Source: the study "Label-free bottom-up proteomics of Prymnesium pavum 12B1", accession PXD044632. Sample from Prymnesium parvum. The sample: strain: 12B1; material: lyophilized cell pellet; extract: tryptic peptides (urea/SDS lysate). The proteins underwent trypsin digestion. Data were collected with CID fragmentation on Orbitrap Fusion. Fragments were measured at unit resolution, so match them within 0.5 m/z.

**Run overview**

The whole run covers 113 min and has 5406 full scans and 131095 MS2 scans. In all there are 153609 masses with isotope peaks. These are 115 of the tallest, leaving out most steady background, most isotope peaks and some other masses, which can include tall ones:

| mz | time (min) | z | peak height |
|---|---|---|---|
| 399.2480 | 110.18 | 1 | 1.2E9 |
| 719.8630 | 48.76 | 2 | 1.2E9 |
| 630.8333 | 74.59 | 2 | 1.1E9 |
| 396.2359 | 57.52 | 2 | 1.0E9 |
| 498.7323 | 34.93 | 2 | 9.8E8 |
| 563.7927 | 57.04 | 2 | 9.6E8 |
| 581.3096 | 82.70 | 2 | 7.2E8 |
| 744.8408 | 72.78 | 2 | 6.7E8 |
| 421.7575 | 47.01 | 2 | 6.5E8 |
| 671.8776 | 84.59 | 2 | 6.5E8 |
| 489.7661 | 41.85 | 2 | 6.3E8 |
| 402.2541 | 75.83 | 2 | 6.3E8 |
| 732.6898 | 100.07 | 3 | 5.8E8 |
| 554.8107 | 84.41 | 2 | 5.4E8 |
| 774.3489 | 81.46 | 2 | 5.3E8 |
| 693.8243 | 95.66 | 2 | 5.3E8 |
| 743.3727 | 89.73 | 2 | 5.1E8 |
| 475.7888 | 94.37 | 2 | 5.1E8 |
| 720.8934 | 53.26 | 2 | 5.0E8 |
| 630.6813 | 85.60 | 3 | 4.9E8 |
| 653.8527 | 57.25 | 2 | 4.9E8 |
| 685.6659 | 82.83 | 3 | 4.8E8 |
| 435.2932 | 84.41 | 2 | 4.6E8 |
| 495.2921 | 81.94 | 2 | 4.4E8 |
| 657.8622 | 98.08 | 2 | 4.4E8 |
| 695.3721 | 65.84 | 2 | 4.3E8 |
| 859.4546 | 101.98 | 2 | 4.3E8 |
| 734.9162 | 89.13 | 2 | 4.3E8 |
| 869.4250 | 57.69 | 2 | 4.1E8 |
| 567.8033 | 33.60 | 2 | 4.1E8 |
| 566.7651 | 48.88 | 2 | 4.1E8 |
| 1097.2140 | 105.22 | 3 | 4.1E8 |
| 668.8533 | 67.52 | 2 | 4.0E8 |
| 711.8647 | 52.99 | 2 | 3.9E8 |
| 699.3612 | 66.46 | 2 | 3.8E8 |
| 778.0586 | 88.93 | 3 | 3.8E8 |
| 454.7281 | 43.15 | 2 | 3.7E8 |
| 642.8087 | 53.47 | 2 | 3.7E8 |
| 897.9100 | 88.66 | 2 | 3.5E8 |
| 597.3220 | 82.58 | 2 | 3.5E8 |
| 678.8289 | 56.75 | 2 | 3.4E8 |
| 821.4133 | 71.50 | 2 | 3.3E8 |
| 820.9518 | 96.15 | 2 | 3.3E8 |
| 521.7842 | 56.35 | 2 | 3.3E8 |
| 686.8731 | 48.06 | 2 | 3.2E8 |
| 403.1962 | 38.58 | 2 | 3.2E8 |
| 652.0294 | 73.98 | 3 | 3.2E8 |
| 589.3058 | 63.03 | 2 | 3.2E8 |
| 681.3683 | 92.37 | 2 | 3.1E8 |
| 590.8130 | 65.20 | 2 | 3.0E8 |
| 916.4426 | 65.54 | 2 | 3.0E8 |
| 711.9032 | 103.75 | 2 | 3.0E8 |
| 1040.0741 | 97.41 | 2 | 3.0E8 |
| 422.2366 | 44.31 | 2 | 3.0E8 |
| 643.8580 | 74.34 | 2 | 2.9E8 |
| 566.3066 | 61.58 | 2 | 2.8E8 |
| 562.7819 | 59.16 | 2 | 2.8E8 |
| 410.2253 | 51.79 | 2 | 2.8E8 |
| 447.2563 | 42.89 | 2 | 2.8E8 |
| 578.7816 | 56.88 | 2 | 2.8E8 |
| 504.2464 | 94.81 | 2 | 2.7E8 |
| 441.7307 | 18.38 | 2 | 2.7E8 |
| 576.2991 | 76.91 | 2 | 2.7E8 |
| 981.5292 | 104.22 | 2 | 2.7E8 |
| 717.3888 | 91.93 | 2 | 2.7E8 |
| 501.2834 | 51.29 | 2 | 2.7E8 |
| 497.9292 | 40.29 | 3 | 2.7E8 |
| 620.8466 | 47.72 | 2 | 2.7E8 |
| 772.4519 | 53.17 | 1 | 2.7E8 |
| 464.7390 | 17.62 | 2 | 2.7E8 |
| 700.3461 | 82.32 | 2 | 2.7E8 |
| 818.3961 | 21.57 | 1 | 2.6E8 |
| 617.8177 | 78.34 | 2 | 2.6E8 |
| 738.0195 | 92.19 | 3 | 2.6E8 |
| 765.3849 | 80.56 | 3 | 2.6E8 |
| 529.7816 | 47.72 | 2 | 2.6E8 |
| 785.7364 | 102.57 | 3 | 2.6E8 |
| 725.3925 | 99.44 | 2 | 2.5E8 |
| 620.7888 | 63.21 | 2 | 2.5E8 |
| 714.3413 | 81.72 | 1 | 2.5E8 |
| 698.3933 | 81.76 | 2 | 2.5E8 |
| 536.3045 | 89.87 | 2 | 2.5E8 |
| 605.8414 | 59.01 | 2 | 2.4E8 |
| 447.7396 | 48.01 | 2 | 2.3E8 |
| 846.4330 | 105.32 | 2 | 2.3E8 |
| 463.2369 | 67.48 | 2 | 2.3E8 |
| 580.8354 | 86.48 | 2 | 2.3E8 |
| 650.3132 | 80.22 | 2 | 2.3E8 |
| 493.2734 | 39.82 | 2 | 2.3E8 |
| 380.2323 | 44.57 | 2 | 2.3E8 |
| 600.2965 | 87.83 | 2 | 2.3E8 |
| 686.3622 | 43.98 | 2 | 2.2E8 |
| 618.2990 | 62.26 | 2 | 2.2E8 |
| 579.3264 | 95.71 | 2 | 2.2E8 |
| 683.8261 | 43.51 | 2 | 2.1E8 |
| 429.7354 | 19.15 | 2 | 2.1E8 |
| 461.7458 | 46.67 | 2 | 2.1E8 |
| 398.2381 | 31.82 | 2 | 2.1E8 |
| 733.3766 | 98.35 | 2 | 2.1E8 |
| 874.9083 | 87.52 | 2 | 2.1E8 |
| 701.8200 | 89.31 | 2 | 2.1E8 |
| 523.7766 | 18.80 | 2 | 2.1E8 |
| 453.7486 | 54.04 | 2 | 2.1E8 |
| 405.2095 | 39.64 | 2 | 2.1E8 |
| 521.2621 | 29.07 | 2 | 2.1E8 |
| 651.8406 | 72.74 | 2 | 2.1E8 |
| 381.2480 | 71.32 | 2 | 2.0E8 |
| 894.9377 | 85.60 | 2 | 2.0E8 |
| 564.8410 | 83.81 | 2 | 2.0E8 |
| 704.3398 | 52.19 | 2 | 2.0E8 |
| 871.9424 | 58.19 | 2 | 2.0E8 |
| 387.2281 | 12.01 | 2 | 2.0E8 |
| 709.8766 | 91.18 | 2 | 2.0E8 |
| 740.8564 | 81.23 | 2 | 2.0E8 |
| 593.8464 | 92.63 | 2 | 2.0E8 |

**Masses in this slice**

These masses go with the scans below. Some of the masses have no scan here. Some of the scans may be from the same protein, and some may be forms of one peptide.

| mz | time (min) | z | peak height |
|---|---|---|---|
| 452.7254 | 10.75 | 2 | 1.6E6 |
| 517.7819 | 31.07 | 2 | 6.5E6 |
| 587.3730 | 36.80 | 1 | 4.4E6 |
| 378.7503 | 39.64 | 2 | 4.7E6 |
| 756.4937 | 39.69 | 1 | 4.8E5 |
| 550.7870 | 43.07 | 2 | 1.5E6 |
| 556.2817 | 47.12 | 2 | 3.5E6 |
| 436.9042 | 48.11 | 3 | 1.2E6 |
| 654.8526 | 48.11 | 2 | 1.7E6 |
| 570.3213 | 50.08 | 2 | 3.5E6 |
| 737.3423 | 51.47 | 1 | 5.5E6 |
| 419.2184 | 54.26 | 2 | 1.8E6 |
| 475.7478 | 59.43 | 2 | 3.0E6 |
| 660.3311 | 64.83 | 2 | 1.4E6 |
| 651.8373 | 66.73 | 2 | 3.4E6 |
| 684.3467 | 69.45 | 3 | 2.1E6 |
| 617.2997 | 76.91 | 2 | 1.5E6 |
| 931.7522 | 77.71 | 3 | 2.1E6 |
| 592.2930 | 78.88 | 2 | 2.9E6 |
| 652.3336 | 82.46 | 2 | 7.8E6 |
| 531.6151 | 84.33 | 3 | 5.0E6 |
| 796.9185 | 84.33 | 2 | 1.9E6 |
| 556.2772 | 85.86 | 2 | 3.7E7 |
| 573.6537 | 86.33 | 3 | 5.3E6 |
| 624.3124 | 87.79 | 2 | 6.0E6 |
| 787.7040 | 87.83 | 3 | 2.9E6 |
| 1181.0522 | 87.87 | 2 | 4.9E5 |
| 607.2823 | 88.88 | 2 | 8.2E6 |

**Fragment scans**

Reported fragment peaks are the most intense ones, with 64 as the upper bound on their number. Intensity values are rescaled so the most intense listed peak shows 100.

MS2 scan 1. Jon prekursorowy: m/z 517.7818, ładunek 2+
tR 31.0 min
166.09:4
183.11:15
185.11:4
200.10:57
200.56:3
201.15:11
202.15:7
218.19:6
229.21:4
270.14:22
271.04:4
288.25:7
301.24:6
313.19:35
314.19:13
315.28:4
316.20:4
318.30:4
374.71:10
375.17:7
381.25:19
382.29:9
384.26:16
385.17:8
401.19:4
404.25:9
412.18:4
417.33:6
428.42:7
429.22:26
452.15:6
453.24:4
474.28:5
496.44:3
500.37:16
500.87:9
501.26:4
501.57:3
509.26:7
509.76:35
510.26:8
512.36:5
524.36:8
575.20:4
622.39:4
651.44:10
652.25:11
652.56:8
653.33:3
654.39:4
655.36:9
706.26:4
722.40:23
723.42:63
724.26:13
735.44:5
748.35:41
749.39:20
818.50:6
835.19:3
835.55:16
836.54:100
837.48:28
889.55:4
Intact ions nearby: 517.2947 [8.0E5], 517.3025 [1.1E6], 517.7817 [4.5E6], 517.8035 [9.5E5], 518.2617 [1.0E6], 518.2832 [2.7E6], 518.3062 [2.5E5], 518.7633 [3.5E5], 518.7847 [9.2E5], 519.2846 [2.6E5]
Peak labels: y2 +AK 218.19 | y3 +Y 381.25 | y4 +A 452.15 | y6 +QA 651.44 | y7 +A 722.40 | y8 +L 835.55 | b2 +AQ 200.10 | b3 +L 313.19 | b4 +A 384.26 | b5 +Q 512.36 | b7 +AA 654.39 | y8-NH3 818.50 | b2-NH3 183.11 | p-NH3^2 509.76
Best candidate: AQLAQAAYAK
Match probability: 0.99
Protein: Uncharacterized protein (AB1Y20_006772, A0AB34IZT4)

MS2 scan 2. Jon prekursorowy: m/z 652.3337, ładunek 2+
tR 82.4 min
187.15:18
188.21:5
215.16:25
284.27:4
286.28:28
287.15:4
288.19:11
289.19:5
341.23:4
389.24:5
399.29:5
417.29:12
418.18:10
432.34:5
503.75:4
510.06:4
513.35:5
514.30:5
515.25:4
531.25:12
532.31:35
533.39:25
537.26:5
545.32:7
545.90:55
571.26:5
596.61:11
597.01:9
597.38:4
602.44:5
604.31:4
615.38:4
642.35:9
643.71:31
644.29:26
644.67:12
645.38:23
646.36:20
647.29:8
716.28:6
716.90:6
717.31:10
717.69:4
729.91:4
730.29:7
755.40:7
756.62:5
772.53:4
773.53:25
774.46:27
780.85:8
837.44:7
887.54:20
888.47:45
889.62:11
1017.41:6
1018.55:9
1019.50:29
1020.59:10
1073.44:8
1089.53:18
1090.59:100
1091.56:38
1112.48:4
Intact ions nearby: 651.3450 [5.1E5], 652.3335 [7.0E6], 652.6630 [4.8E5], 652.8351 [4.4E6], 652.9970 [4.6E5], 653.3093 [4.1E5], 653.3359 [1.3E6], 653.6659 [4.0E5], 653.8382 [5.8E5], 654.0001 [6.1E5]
Peak labels: y2 +LR 288.19 | y4 +DE 532.31 | y5 +L 645.38 | y7 +GA 773.53 | y8 +N 887.54 | y9 +M 1018.55 | y10 +A 1089.53 | y10^2 545.32 | b2 +TI 215.16 | b3 +A 286.28 | b5 +MN 531.25 | b8 +GAL 772.53 | b5-H2O 513.35 | b6-NH3 571.26 | b7-NH3 642.35 | b11-NH3 1112.48 | a2 187.15 | a4 389.24 | y3 or b4 417.29 | p-H2O^2 643.71
Best candidate: TIAMNGALDELR
Match probability: 0.99
Protein: Uncharacterized protein (AB1Y20_006772, A0AB34IZT4)

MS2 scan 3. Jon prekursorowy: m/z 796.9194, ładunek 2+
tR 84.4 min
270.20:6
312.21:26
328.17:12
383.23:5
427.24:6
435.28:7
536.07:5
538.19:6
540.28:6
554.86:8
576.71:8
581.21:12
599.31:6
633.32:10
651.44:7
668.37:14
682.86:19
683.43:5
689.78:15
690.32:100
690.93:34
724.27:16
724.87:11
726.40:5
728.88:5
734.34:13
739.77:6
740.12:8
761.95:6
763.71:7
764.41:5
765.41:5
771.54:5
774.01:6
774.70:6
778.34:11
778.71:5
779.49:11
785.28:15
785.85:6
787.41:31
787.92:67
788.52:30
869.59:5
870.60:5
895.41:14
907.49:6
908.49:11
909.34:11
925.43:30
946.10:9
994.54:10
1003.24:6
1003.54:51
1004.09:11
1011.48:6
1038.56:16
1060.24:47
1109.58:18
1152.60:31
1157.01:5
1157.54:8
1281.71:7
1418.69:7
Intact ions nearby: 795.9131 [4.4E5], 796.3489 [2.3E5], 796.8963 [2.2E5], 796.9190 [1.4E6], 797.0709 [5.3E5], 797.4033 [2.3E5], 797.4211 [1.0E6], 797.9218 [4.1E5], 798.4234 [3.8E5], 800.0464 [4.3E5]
Peak labels: y2 +HR 312.21 | y3 +D 427.24 | y4 +L 540.28 | y7 +QEQ 925.43 | y8 +L 1038.56 | y9 +N 1152.60 | y9^2 576.71 | y10^2 +I 633.32 | y11^2 +V 682.86 | b3 +LDV 328.17 | b11 1281.71 | b12 +H 1418.69 | b5-NH3 538.19 | b8-NH3 908.49 | y5 or b6 668.37 | p-H2O^2 787.92
Best candidate: LDVINLQEQLDHR
Match probability: 0.99
Protein: Uncharacterized protein (AB1Y20_004360, A0AB34IY88)

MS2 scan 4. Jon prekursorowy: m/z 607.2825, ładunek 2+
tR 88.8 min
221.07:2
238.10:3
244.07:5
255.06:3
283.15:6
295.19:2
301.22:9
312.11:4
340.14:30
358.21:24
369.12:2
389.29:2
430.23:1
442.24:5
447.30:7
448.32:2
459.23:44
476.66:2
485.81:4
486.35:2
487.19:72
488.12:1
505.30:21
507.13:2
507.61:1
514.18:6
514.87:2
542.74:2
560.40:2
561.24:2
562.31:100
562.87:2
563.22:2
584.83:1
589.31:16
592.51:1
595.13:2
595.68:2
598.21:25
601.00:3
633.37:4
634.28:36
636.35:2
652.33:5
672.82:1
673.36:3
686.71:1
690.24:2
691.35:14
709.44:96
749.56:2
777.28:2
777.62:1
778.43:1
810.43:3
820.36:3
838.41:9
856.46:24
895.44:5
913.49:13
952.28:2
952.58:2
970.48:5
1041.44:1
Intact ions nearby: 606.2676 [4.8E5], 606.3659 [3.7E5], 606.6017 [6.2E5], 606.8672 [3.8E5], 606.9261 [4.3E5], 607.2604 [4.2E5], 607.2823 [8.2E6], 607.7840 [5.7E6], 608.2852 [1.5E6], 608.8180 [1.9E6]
Peak labels: y6 562.31 | y7 +F 709.44 | y8 +F 856.46 | y9 +G 913.49 | y10^2 +G 485.81 | y12^2 +GG 542.74 | b7 652.33 | b4-H2O 283.15 | b6-H2O 487.19 | b7-H2O 634.28 | b8-H2O 691.35 | b9-H2O 838.41 | y3 or b4 301.22 | b5-H2O or y4-H2O 340.14 | b5 or y4 358.21 | y5 or b6 505.30 | p-H2O^2 598.21 | b6-H2O+i 488.12
Best candidate: EGGGGFFGFGGPK
Match probability: 0.99
Protein: Uncharacterized protein (AB1Y20_006772, A0AB34IZT4)

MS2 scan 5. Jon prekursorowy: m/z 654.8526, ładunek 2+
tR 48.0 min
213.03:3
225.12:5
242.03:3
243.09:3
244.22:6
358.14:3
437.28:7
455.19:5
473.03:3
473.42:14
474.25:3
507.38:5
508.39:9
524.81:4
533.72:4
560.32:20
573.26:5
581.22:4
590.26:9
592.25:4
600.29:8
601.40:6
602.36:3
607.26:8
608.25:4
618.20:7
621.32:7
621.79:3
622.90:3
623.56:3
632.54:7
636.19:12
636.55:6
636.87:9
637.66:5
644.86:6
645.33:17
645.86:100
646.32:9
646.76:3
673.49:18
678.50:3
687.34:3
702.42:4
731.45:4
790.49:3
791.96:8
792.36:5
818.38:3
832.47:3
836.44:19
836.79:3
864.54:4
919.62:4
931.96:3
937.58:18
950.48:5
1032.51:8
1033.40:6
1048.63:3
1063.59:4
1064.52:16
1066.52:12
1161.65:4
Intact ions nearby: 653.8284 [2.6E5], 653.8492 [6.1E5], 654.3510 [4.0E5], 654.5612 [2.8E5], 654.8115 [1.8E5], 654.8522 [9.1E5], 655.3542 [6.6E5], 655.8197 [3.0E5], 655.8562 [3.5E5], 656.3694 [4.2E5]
Peak labels: y4 473.42 | y5 +S 560.32 | y6 +L 673.49 | y8 +TY 937.58 | y9 +E 1066.52 | y10^2 +L 590.26 | b5 636.19 | y8-H2O 919.62 | y9-H2O 1048.63 | y10-H2O 1161.65 | b2-H2O 225.12 | b5-H2O 618.20 | b6-H2O 731.45 | b7 or y7 836.44 | p-H2O^2 645.86 | y4+i 474.25
Best candidate: ELETYLSPTKK
Match probability: 0.99
Protein: Uncharacterized protein (AB1Y20_004360, A0AB34IY88)

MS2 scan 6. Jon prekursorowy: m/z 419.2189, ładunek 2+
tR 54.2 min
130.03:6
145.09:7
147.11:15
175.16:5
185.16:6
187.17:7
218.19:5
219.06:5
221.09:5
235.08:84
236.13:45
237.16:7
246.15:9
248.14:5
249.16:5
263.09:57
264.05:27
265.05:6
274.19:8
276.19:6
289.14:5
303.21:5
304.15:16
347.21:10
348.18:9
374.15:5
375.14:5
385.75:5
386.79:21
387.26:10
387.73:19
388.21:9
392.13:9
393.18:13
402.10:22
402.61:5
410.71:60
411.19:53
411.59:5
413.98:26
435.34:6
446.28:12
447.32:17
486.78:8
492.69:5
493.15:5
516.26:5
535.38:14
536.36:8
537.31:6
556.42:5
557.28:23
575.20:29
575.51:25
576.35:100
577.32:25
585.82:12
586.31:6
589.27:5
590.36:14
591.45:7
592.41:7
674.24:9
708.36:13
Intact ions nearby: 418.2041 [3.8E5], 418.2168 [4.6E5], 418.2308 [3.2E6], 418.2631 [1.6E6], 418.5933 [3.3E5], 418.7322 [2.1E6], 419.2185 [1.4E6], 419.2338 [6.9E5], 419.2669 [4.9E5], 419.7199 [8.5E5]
Peak labels: y1 +K 147.11 | y2 +V 246.15 | y3 +T 347.21 | y4 +V 446.28 | b2 +DF 263.09 | b3 +E 392.13 | y1-NH3 130.03 | y5-H2O 557.28 | b3-H2O 374.15 | a2 235.08 | y5 or b5-NH3 575.20 | p-NH3^2 411.19
Best candidate: DFEVTVK
Match probability: 0.75
Protein: formate--tetrahydrofolate ligase (AB1Y20_009274, A0AB34K080), if the peptide is right

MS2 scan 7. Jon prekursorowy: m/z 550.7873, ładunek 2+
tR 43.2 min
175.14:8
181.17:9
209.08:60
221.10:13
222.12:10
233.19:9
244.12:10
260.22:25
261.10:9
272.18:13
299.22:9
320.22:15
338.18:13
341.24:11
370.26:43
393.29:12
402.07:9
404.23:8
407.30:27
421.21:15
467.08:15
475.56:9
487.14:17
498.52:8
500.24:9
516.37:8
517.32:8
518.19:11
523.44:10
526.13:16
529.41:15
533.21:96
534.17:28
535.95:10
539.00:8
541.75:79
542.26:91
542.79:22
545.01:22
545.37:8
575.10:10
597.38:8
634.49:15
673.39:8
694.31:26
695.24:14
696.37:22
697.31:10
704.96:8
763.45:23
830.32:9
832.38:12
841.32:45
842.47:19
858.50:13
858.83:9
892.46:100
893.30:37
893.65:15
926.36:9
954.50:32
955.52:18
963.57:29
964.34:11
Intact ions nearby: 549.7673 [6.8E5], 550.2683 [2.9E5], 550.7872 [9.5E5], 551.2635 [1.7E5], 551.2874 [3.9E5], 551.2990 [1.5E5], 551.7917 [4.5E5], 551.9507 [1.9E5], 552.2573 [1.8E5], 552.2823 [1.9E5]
Peak labels: y2 +LK 260.22 | y3 +F 407.30 | y5 +VQ 634.49 | y6 +E 763.45 | y7 +E 892.46 | y8 +A 963.57 | b2 +HA 209.08 | b3 +E 338.18 | b6 +EVQ 694.31 | b7 +F 841.32 | b8 +L 954.50 | y4-H2O 517.32 | b3-H2O 320.22 | a2 181.17 | p-H2O^2 542.26 | b6+i 695.24 | b7+i 842.47 | y7+i 893.30 | b8+i 955.52
Best candidate: HAEEVQFLK
Match probability: 0.99
Protein: Uncharacterized protein (AB1Y20_004360, A0AB34IY88)

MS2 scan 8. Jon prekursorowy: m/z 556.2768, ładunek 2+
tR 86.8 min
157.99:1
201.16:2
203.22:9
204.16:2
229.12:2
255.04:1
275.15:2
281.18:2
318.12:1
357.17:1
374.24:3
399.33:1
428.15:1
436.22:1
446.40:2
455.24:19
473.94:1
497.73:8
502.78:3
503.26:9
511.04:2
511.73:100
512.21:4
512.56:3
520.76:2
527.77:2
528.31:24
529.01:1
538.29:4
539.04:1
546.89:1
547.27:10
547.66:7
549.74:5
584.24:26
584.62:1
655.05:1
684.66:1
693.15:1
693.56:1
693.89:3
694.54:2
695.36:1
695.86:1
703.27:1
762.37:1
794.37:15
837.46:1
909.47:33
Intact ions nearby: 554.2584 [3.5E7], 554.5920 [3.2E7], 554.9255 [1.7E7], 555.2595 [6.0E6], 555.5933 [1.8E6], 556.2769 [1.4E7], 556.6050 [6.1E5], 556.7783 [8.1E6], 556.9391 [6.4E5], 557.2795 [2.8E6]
Peak labels: nothing assigned
Best candidate: none found

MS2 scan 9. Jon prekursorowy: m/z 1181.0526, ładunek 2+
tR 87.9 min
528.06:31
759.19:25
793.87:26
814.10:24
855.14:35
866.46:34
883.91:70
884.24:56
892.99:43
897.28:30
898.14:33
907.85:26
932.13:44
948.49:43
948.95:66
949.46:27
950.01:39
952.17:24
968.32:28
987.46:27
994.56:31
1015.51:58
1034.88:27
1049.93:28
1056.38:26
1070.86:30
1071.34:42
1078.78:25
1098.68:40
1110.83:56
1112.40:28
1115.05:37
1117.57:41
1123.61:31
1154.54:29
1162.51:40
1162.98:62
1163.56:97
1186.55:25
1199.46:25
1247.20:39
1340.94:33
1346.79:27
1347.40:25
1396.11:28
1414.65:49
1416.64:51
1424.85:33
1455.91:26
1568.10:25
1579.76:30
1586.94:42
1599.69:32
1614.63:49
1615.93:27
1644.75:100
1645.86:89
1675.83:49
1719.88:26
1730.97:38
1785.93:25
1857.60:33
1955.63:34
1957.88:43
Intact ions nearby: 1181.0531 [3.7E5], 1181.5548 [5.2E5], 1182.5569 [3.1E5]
Peak labels: y12 1015.51 | y13 +F 1162.51 | y15 +DH 1414.65 | y17 +EA 1614.63 | y19^2 +AV 892.99 | y24^2 1123.61 | b12 1199.46 | b17 1675.83 | b21^2 987.46
Best candidate: DAGAFDAVEADHFSQGGAGAVALGK
Match probability: 0.90
Protein: formate--tetrahydrofolate ligase (AB1Y20_009274, A0AB34K080)

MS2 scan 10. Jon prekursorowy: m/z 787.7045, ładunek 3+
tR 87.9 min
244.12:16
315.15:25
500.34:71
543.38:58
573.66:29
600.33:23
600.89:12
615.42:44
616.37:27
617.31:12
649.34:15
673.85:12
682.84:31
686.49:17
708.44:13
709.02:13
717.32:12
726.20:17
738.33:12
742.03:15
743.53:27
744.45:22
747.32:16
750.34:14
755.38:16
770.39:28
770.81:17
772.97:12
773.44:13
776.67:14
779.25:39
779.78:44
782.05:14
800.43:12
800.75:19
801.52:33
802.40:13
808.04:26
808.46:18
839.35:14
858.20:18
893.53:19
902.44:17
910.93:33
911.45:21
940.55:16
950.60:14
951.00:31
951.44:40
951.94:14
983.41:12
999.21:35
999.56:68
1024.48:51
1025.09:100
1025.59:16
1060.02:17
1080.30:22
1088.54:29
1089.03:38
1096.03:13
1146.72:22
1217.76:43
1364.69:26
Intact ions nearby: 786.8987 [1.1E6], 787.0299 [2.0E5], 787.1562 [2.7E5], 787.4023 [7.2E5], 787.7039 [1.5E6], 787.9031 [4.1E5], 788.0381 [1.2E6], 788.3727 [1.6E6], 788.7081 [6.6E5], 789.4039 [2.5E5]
Peak labels: y7 615.42 | y8 +A 686.49 | y10 +GG 800.43 | y17^2 808.04 | y20^2 +DAV 950.60 | y21^2 +F 1024.48 | b3 +DAG 244.12 | b4 +A 315.15 | b8 747.32 | b12^2 600.33 | b13^2 +F 673.85 | b14^2 +S 717.32 | b19^2 902.44 | y11-NH3 911.45 | y9 or y16^2 743.53
Best candidate: DAGAFDAVEADHFSQGGAGAVALGK
Match probability: 0.99
Protein: formate--tetrahydrofolate ligase (AB1Y20_009274, A0AB34K080)

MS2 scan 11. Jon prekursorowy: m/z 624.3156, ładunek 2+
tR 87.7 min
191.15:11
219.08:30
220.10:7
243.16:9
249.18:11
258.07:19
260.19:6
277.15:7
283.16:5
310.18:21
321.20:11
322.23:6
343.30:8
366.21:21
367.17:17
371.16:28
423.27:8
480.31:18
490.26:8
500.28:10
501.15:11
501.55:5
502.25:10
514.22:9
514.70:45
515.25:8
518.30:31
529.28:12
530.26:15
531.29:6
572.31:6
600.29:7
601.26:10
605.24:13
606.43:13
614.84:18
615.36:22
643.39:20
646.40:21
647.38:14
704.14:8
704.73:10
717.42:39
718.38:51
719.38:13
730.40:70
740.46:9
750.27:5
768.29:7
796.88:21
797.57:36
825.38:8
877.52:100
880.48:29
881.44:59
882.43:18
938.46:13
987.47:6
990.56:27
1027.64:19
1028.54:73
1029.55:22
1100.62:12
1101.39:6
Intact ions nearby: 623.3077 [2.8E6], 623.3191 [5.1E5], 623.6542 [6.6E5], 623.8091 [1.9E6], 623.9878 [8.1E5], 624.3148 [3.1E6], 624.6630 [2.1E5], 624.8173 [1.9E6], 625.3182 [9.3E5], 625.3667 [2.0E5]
Peak labels: y2 +YK 310.18 | y3 +I 423.27 | y4 +G 480.31 | y5 +Y 643.39 | y6 +S 730.40 | y7 +F 877.52 | y8 +L 990.56 | b3 +AGE 258.07 | b4 +L 371.16 | b5 +F 518.30 | b6 +S 605.24 | b7 +Y 768.29 | b8 +G 825.38 | b9 +I 938.46 | b5-H2O 500.28 | b7-H2O 750.27 | a4 343.30 | a5 490.26 | p-H2O^2 615.36
Best candidate: AGELFSYGIYK
Match probability: 0.99
Protein: formate--tetrahydrofolate ligase (AB1Y20_009274, A0AB34K080)

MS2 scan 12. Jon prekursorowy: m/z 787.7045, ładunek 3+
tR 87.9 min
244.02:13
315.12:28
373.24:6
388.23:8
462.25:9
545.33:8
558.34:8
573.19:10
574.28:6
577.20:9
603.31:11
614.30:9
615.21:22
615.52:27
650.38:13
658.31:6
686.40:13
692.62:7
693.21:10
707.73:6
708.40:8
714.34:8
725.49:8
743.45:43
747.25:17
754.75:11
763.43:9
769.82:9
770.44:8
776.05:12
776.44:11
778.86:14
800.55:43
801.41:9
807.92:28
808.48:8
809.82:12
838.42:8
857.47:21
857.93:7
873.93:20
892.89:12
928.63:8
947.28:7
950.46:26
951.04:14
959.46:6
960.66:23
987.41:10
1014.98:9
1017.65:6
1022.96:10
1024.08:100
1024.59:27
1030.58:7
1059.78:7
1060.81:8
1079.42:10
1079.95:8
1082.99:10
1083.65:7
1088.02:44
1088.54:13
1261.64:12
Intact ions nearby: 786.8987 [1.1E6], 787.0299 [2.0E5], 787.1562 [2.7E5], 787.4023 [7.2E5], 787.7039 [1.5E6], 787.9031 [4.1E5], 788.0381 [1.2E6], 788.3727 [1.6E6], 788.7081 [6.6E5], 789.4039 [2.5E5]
Same precursor as scan 10 and at about the same time. Recurring here: scan 10's b4, b8, y7, y8, y10, y17^2, y20^2 and y21^2.
Peak labels: y4 388.23 | y6 +AV 558.34 | y7 +G 615.52 | y8 +A 686.40 | y9 +G 743.45 | y10 +G 800.55 | y11 +Q 928.63 | y14^2 +HFS 650.38 | y15^2 +D 707.73 | y17^2 +EA 807.92 | y18^2 +V 857.47 | y19^2 +A 892.89 | y20^2 +D 950.46 | y21^2 +F 1024.08 | y22^2 +A 1059.78 | y23^2 +G 1088.02 | b3 +DAG 244.02 | b4 +A 315.12 | b5 +F 462.25 | b6 +D 577.20 | b8 +AV 747.25 | b10 +EA 947.28 | b16^2 809.82 | b17^2 +G 838.42 | b18^2 +A 873.93 | b21^2 +GAV 987.41 | b22^2 +A 1022.96 | y9-H2O 725.49 | y10+i 801.41
Best candidate: DAGAFDAVEADHFSQGGAGAVALGK
Match probability: 0.99
Protein: formate--tetrahydrofolate ligase (AB1Y20_009274, A0AB34K080)

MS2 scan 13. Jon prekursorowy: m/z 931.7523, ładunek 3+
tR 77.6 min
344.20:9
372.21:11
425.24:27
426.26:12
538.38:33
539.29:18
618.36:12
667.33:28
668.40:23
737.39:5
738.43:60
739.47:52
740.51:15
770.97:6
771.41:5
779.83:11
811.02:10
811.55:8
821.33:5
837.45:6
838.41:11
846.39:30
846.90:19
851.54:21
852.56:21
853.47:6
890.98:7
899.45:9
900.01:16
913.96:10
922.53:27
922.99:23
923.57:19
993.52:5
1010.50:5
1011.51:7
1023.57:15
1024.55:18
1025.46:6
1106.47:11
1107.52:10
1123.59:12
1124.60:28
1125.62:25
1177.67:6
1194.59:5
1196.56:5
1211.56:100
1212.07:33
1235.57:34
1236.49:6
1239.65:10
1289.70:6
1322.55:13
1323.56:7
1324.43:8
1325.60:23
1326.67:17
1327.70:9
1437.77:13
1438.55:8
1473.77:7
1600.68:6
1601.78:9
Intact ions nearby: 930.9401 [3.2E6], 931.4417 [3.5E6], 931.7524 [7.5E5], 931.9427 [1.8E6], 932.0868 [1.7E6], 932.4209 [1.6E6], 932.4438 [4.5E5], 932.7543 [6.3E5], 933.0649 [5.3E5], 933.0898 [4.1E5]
Peak labels: y8 1023.57 | y10 +PD 1235.57 | y10^2 618.36 | y11 +S 1322.55 | y22^2 1211.56 | y24^2 +GV 1289.70 | b4 372.21 | b16^2 779.83 | b16-H2O^2 770.97 | a4 344.20 | y15^2 or a9 838.41 | y10+i 1236.49 | y11+i 1323.56
Best candidate: NTGVPVQGLHDPANASPDEDQMDMVR
Match probability: 0.90
Protein: Uncharacterized protein (AB1Y20_001288, A0AB34KBL9)

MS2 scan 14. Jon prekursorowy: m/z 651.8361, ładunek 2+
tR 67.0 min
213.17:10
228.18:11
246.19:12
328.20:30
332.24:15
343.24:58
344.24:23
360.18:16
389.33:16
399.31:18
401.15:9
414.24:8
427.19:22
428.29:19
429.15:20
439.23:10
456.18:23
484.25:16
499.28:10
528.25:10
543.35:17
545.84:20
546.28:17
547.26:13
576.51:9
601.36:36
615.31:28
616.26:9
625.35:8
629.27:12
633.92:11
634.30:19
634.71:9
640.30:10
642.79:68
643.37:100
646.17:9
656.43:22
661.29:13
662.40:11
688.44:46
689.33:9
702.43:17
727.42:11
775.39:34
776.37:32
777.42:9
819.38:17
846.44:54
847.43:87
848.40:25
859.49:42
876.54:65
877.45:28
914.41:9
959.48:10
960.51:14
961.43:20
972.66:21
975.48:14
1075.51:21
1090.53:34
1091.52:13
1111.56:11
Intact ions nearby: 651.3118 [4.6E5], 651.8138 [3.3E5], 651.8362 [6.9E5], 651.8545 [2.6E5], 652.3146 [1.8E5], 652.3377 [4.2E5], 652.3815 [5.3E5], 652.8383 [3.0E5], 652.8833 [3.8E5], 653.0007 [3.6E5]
Peak labels: y5 601.36 | y6 +S 688.44 | y7 +M 819.38 | y8 +G 876.54 | y9 +V 975.48 | y10 +D 1090.53 | y10^2 545.84 | b2 +LV 213.17 | b3 +D 328.20 | b4 +V 427.19 | b5 +G 484.25 | b6 +M 615.31 | b7 +S 702.43 | a4 399.31 | p-H2O^2 642.79 | b6+i 616.26 | y6+i 689.33 | y8+i 877.45 | y10+i 1091.52
Best candidate: LVDVGMSPTEVR
Match probability: 0.99
Protein: formate--tetrahydrofolate ligase (AB1Y20_009274, A0AB34K080)

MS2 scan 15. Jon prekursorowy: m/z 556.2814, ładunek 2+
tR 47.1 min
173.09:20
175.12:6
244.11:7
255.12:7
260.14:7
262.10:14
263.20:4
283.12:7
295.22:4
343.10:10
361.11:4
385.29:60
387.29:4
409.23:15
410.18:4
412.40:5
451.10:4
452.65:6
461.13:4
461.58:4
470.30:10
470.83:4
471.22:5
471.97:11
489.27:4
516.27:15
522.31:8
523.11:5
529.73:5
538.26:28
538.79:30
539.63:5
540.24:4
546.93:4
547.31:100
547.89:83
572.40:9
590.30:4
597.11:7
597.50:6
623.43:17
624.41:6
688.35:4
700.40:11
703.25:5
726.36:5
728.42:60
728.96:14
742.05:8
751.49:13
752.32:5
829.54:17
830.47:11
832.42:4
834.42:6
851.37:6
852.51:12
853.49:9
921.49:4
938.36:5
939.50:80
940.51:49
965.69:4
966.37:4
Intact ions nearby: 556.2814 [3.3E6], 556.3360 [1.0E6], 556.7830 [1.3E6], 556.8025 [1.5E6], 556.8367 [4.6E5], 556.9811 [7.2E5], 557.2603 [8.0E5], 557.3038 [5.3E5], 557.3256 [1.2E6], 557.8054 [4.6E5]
Peak labels: y2 +DK 262.10 | y3 +F 409.23 | y4 +L 522.31 | y5 +T 623.43 | y6 +Q 751.49 | y7 +T 852.51 | y8 +S 939.50 | y8^2 470.30 | b2 +TA 173.09 | b3 +S 260.14 | b4 +T 361.11 | b5 +Q 489.27 | b6 +T 590.30 | b7 +L 703.25 | y2-H2O 244.11 | y7-H2O 834.42 | y8-H2O 921.49 | b4-H2O 343.10 | b8-H2O 832.42 | p-H2O^2 547.31 | y3+i 410.18 | y5+i 624.41 | y6+i 752.32 | y8+i 940.51
Best candidate: TASTQTLFDK
Match probability: 0.99
Protein: formate--tetrahydrofolate ligase (AB1Y20_009274, A0AB34K080)

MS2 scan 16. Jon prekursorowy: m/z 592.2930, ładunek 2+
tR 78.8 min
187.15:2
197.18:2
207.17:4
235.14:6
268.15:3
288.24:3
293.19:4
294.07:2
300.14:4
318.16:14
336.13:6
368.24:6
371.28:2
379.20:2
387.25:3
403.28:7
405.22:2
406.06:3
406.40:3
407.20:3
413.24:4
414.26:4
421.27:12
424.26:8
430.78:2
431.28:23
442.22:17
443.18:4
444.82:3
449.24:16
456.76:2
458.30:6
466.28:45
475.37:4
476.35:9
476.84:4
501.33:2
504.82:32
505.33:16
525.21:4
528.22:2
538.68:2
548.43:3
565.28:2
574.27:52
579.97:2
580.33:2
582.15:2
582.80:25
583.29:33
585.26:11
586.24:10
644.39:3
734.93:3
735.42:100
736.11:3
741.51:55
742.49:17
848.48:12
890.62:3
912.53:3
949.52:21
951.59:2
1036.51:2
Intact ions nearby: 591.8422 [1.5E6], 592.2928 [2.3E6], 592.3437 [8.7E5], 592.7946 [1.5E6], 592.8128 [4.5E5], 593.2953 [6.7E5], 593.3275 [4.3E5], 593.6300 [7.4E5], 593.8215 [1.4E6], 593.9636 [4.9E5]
Peak labels: y4 525.21 | y6 +PI 735.42 | y6^2 368.24 | y7 +L 848.48 | y8 +T 949.52 | y8^2 475.37 | y9 +S 1036.51 | b2 +FS 235.14 | b3 +T 336.13 | b4 +L 449.24 | y8-H2O^2 466.28 | b3-H2O 318.16 | b4-H2O 431.28 | b5-H2O 528.22 | a2 207.17 | a4 421.27 | p-H2O^2 583.29
Best candidate: FSTLPIC[Carbamidomethyl]MSK
Match probability: 0.99
Protein: formate--tetrahydrofolate ligase (AB1Y20_009274, A0AB34K080)

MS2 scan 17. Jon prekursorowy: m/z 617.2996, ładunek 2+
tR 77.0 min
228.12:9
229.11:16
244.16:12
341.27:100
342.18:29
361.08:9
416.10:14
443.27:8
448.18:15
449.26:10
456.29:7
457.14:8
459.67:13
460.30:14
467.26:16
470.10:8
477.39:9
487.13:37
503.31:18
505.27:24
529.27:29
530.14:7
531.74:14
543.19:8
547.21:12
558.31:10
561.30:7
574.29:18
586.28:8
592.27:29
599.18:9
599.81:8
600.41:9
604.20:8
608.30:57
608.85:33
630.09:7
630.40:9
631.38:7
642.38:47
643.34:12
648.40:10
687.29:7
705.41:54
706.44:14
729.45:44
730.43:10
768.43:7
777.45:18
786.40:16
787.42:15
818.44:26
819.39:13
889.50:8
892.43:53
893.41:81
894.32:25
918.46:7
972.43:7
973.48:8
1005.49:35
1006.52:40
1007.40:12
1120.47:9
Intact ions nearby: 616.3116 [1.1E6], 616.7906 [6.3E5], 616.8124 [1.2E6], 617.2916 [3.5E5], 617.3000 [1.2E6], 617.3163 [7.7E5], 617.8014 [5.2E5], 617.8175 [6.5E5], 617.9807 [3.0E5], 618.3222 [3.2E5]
Peak labels: y2 +PK 244.16 | y3 +P 341.27 | y4 +D 456.29 | y5 +S 543.19 | y6 +S 630.40 | y7 +F 777.45 | y8 +D 892.43 | y9 +L 1005.49 | y9^2 503.31 | y10 +D 1120.47 | b2 +ID 229.11 | b3 +L 342.18 | b4 +D 457.14 | b5 +F 604.20 | b8 +SSD 893.41 | b5-H2O 586.28 | b9-H2O 972.43 | p-H2O^2 608.30 | b8+i 894.32
Best candidate: IDLDFSSDPPK
Match probability: 0.99
Protein: formate--tetrahydrofolate ligase (AB1Y20_009274, A0AB34K080)

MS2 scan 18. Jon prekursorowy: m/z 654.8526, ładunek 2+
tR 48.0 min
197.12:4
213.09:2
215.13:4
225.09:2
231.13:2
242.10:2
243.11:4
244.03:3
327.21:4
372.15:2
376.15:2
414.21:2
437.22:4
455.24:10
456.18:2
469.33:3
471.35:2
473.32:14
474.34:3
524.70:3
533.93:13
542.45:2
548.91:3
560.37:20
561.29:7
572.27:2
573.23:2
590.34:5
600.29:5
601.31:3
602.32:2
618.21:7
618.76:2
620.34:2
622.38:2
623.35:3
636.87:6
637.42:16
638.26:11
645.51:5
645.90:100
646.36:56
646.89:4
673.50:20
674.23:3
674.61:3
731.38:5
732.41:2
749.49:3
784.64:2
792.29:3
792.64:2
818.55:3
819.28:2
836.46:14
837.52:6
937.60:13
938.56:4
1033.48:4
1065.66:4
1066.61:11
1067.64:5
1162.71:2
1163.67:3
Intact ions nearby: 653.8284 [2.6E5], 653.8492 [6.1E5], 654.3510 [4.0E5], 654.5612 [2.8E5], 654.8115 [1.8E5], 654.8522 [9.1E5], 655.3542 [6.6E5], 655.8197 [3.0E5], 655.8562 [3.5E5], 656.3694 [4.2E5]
The same precursor as scan 5 and at about the same time. Shared peaks include that scan's y5, y6, y8, y9 and y10^2.
Peak labels: y5 560.37 | y6 +L 673.50 | y8 +TY 937.60 | y8^2 469.33 | y9 +E 1066.61 | y9^2 533.93 | y10^2 +L 590.34 | b2 +EL 243.11 | b3 +E 372.15 | b6 +TYL 749.49 | y5-H2O 542.45 | b2-H2O 225.09 | b4-H2O 455.24 | b6-H2O 731.38 | a2 215.13 | b4 or y4 473.32 | b7 or y7 836.46 | p-H2O^2 645.90 | b4-H2O+i 456.18 | y5+i 561.29 | b6-H2O+i 732.41 | y8+i 938.56 | y9+i 1067.64
Best candidate: ELETYLSPTKK
Match probability: 0.99
Protein: Uncharacterized protein (AB1Y20_004360, A0AB34IY88)

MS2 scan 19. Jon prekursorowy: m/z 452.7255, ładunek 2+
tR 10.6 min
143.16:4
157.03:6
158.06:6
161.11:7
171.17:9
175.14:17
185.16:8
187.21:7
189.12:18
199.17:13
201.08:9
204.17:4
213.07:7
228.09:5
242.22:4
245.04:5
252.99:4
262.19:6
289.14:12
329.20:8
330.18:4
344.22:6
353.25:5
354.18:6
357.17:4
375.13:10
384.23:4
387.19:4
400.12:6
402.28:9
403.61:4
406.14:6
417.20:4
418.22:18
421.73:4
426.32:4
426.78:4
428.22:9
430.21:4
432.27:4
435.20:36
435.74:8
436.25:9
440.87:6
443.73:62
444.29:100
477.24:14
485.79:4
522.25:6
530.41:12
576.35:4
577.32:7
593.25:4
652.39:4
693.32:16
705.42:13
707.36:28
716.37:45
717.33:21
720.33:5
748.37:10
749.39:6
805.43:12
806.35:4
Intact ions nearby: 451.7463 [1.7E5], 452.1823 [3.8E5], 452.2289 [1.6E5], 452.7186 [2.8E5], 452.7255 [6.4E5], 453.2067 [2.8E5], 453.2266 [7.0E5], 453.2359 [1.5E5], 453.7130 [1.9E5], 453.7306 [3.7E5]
Peak labels: y1 +R 175.14 | y2 +N 289.14 | y3 +L 402.28 | y4 +Q 530.41 | y6 +GE 716.37 | b2 +ST 189.12 | b4 +GE 375.13 | y3-H2O 384.23 | b2-H2O 171.17 | b3-H2O 228.09 | b4-H2O 357.17 | a2 161.11 | p-H2O^2 443.73 | y6+i 717.33
Best candidate: STGEQLNR
Match probability: 0.99
Protein: formate--tetrahydrofolate ligase (AB1Y20_009274, A0AB34K080)

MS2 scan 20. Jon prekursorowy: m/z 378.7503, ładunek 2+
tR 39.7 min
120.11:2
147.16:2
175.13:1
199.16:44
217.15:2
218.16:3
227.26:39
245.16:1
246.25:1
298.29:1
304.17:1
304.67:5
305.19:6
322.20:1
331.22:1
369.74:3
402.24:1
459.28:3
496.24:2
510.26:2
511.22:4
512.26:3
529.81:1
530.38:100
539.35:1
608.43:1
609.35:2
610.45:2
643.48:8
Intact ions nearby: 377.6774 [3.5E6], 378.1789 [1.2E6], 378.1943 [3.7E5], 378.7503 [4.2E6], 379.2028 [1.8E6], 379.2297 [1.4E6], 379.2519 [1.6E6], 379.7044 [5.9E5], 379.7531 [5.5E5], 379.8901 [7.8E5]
Peak labels: y1 +K 147.16 | y2 +A 218.16 | y4 +QI 459.28 | y5 +A 530.38 | y6 +L 643.48 | b2 +LL 227.26 | b6 610.45 | a2 199.16 | p-H2O^2 369.74
Best candidate: LLAQIAK
Match probability: 0.99
Protein: formate--tetrahydrofolate ligase (AB1Y20_009274, A0AB34K080)

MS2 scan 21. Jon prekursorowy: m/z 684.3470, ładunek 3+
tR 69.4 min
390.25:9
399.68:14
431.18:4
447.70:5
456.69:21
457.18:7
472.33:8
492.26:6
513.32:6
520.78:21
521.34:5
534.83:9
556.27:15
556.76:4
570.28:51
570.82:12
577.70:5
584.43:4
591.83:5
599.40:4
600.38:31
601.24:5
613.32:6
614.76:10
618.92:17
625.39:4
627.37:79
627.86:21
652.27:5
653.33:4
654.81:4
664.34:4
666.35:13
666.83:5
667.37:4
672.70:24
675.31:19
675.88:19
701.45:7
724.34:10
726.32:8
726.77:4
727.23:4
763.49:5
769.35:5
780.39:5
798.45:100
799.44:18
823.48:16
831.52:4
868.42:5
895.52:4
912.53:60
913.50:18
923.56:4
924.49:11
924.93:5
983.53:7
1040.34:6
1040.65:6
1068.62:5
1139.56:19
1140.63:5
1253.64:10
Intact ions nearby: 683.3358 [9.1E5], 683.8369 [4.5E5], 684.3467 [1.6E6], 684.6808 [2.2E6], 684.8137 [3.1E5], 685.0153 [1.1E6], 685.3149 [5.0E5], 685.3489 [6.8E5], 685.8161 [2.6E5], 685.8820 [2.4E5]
Peak labels: y4 390.25 | y6 +PL 600.38 | y7 +T 701.45 | y8 +P 798.45 | y8^2 399.68 | y9 +N 912.53 | y9^2 456.69 | y11 +GV 1068.62 | y11^2 534.83 | y12^2 +C[Carbamidomethyl] 614.76 | y13^2 +V 664.34 | y15^2 +VV 763.49 | b6 625.39 | b7 +V 724.34 | b8 +V 823.48 | b9 +C[Carbamidomethyl] 983.53 | b9^2 492.26 | b10 +G 1040.65 | b10^2 520.78 | b11 +V 1139.56 | b11^2 570.28 | b12 +N 1253.64 | b12^2 627.37 | b13^2 +P 675.88 | b14^2 +T 726.32 | b16^2 +PL 831.52 | b18^2 +GE 924.49 | y8-H2O 780.39 | y9-NH3 895.52 | y6+i 601.24 | y8+i 799.44 | b11+i 1140.63
Best candidate: APGHYVVVC[Carbamidomethyl]GVNPTPLGEGK
Match probability: 0.99
Protein: formate--tetrahydrofolate ligase (AB1Y20_009274, A0AB34K080)

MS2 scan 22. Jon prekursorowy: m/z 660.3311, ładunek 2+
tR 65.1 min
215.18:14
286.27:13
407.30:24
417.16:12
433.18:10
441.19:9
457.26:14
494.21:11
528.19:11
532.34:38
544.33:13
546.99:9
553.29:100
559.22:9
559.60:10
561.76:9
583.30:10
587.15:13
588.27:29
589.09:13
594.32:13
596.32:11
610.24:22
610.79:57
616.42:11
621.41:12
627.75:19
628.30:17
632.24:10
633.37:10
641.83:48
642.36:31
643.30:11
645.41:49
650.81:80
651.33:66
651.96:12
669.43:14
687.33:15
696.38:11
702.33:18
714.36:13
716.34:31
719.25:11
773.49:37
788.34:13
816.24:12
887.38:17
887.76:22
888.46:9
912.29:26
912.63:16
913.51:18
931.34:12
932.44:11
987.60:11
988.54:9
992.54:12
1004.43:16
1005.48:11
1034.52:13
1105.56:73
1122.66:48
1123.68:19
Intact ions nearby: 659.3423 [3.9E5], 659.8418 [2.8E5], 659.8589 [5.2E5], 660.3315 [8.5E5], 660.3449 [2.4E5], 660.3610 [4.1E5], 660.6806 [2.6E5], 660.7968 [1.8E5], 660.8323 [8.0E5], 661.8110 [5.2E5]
Compared with scan 2, this peptide measures about 15.99 Da heavier. Shared peaks include that scan's b2, b3, y4, y5, y7 and y8. Shifted by that mass, divided by the ion's charge: that scan's y9 to 1034.52, y10 to 1105.56, y10^2 to 553.29.
Peak labels: y3 +ELR 417.16 | y4 +D 532.34 | y5 +L 645.41 | y6 +A 716.34 | y7 +G 773.49 | y8 +N 887.38 | y9 +M[Oxidation] 1034.52 | y10 +A 1105.56 | y10^2 553.29 | b2 +TI 215.18 | b3 +A 286.27 | b4 +M[Oxidation] 433.18 | p-H2O^2 651.33
Best candidate: TIAM[Oxidation]NGALDELR
Match probability: 0.99
Protein: Uncharacterized protein (AB1Y20_006772, A0AB34IZT4)

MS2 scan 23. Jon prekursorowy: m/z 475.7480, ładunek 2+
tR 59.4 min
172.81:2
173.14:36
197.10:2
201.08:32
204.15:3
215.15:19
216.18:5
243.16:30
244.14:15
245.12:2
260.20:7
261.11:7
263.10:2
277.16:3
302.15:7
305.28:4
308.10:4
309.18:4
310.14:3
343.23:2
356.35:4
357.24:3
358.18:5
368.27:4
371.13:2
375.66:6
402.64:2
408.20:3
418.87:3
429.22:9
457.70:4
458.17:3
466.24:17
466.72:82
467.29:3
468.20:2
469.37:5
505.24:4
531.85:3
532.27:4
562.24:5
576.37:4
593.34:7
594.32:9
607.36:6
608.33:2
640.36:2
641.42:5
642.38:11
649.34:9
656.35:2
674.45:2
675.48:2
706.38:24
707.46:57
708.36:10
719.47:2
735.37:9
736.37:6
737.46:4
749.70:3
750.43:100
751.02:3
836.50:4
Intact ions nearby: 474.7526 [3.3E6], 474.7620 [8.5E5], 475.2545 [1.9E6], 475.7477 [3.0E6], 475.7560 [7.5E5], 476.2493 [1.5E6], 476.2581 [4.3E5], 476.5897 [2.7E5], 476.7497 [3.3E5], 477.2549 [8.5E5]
Peak labels: nothing assigned
Best candidate: unassigned

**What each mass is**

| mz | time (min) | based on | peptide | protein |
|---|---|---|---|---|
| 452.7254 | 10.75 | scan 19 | STGEQLNR | formate--tetrahydrofolate ligase (A0AB34K080) |
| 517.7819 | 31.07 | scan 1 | AQLAQAAYAK | Uncharacterized protein (A0AB34IZT4) |
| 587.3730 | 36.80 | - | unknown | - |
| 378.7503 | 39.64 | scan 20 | LLAQIAK | formate--tetrahydrofolate ligase (A0AB34K080) |
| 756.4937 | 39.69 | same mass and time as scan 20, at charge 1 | LLAQIAK | formate--tetrahydrofolate ligase (A0AB34K080) |
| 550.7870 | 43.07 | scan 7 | HAEEVQFLK | Uncharacterized protein (A0AB34IY88) |
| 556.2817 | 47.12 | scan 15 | TASTQTLFDK | formate--tetrahydrofolate ligase (A0AB34K080) |
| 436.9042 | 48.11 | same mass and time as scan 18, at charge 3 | ELETYLSPTKK | Uncharacterized protein (A0AB34IY88) |
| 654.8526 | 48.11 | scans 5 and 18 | ELETYLSPTKK | Uncharacterized protein (A0AB34IY88) |
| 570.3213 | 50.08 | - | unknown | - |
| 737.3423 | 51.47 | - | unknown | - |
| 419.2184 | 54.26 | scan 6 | DFEVTVK (uncertain) | formate--tetrahydrofolate ligase (A0AB34K080), if the peptide is right |
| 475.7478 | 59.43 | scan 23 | unknown | - |
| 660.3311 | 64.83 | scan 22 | TIAM[Oxidation]NGALDELR | Uncharacterized protein (A0AB34IZT4) |
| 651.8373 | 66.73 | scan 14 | LVDVGMSPTEVR | formate--tetrahydrofolate ligase (A0AB34K080) |
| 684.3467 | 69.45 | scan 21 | APGHYVVVC[Carbamidomethyl]GVNPTPLGEGK | formate--tetrahydrofolate ligase (A0AB34K080) |
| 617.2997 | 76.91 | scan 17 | IDLDFSSDPPK | formate--tetrahydrofolate ligase (A0AB34K080) |
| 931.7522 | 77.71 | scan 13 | NTGVPVQGLHDPANASPDEDQMDMVR | Uncharacterized protein (A0AB34KBL9) |
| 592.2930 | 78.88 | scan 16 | FSTLPIC[Carbamidomethyl]MSK | formate--tetrahydrofolate ligase (A0AB34K080) |
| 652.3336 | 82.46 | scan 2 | TIAMNGALDELR | Uncharacterized protein (A0AB34IZT4) |
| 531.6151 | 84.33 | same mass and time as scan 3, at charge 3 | LDVINLQEQLDHR | Uncharacterized protein (A0AB34IY88) |
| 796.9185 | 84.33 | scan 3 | LDVINLQEQLDHR | Uncharacterized protein (A0AB34IY88) |
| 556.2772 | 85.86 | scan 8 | unknown | - |
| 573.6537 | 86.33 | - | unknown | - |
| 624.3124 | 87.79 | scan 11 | AGELFSYGIYK | formate--tetrahydrofolate ligase (A0AB34K080) |
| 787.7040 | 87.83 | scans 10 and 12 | DAGAFDAVEADHFSQGGAGAVALGK | formate--tetrahydrofolate ligase (A0AB34K080) |
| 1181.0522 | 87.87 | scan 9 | DAGAFDAVEADHFSQGGAGAVALGK | formate--tetrahydrofolate ligase (A0AB34K080) |
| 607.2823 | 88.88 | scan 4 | EGGGGFFGFGGPK | Uncharacterized protein (A0AB34IZT4) |

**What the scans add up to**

- Scans 1, 2, 4 and 22: 3 peptides of Uncharacterized protein (AB1Y20_006772, A0AB34IZT4). These scans cover residues 138-149, 163-175 and 183-192 of its 219 residues.
- Scans 3, 5, 7 and 18: 3 peptides of Uncharacterized protein (AB1Y20_004360, A0AB34IY88). These scans cover residues 81-93, 216-224 and 233-243 of its 243 residues.
- Scans 9, 10, 11, 12, 14, 15, 16, 17, 19, 20 and 21: 9 peptides of formate--tetrahydrofolate ligase (AB1Y20_009274, A0AB34K080). These scans cover residues 68-78, 93-112, 195-204, 270-281, 283-290, 503-534, 595-604 and 660-670 of its 675 residues. Scan 6 may belong here too.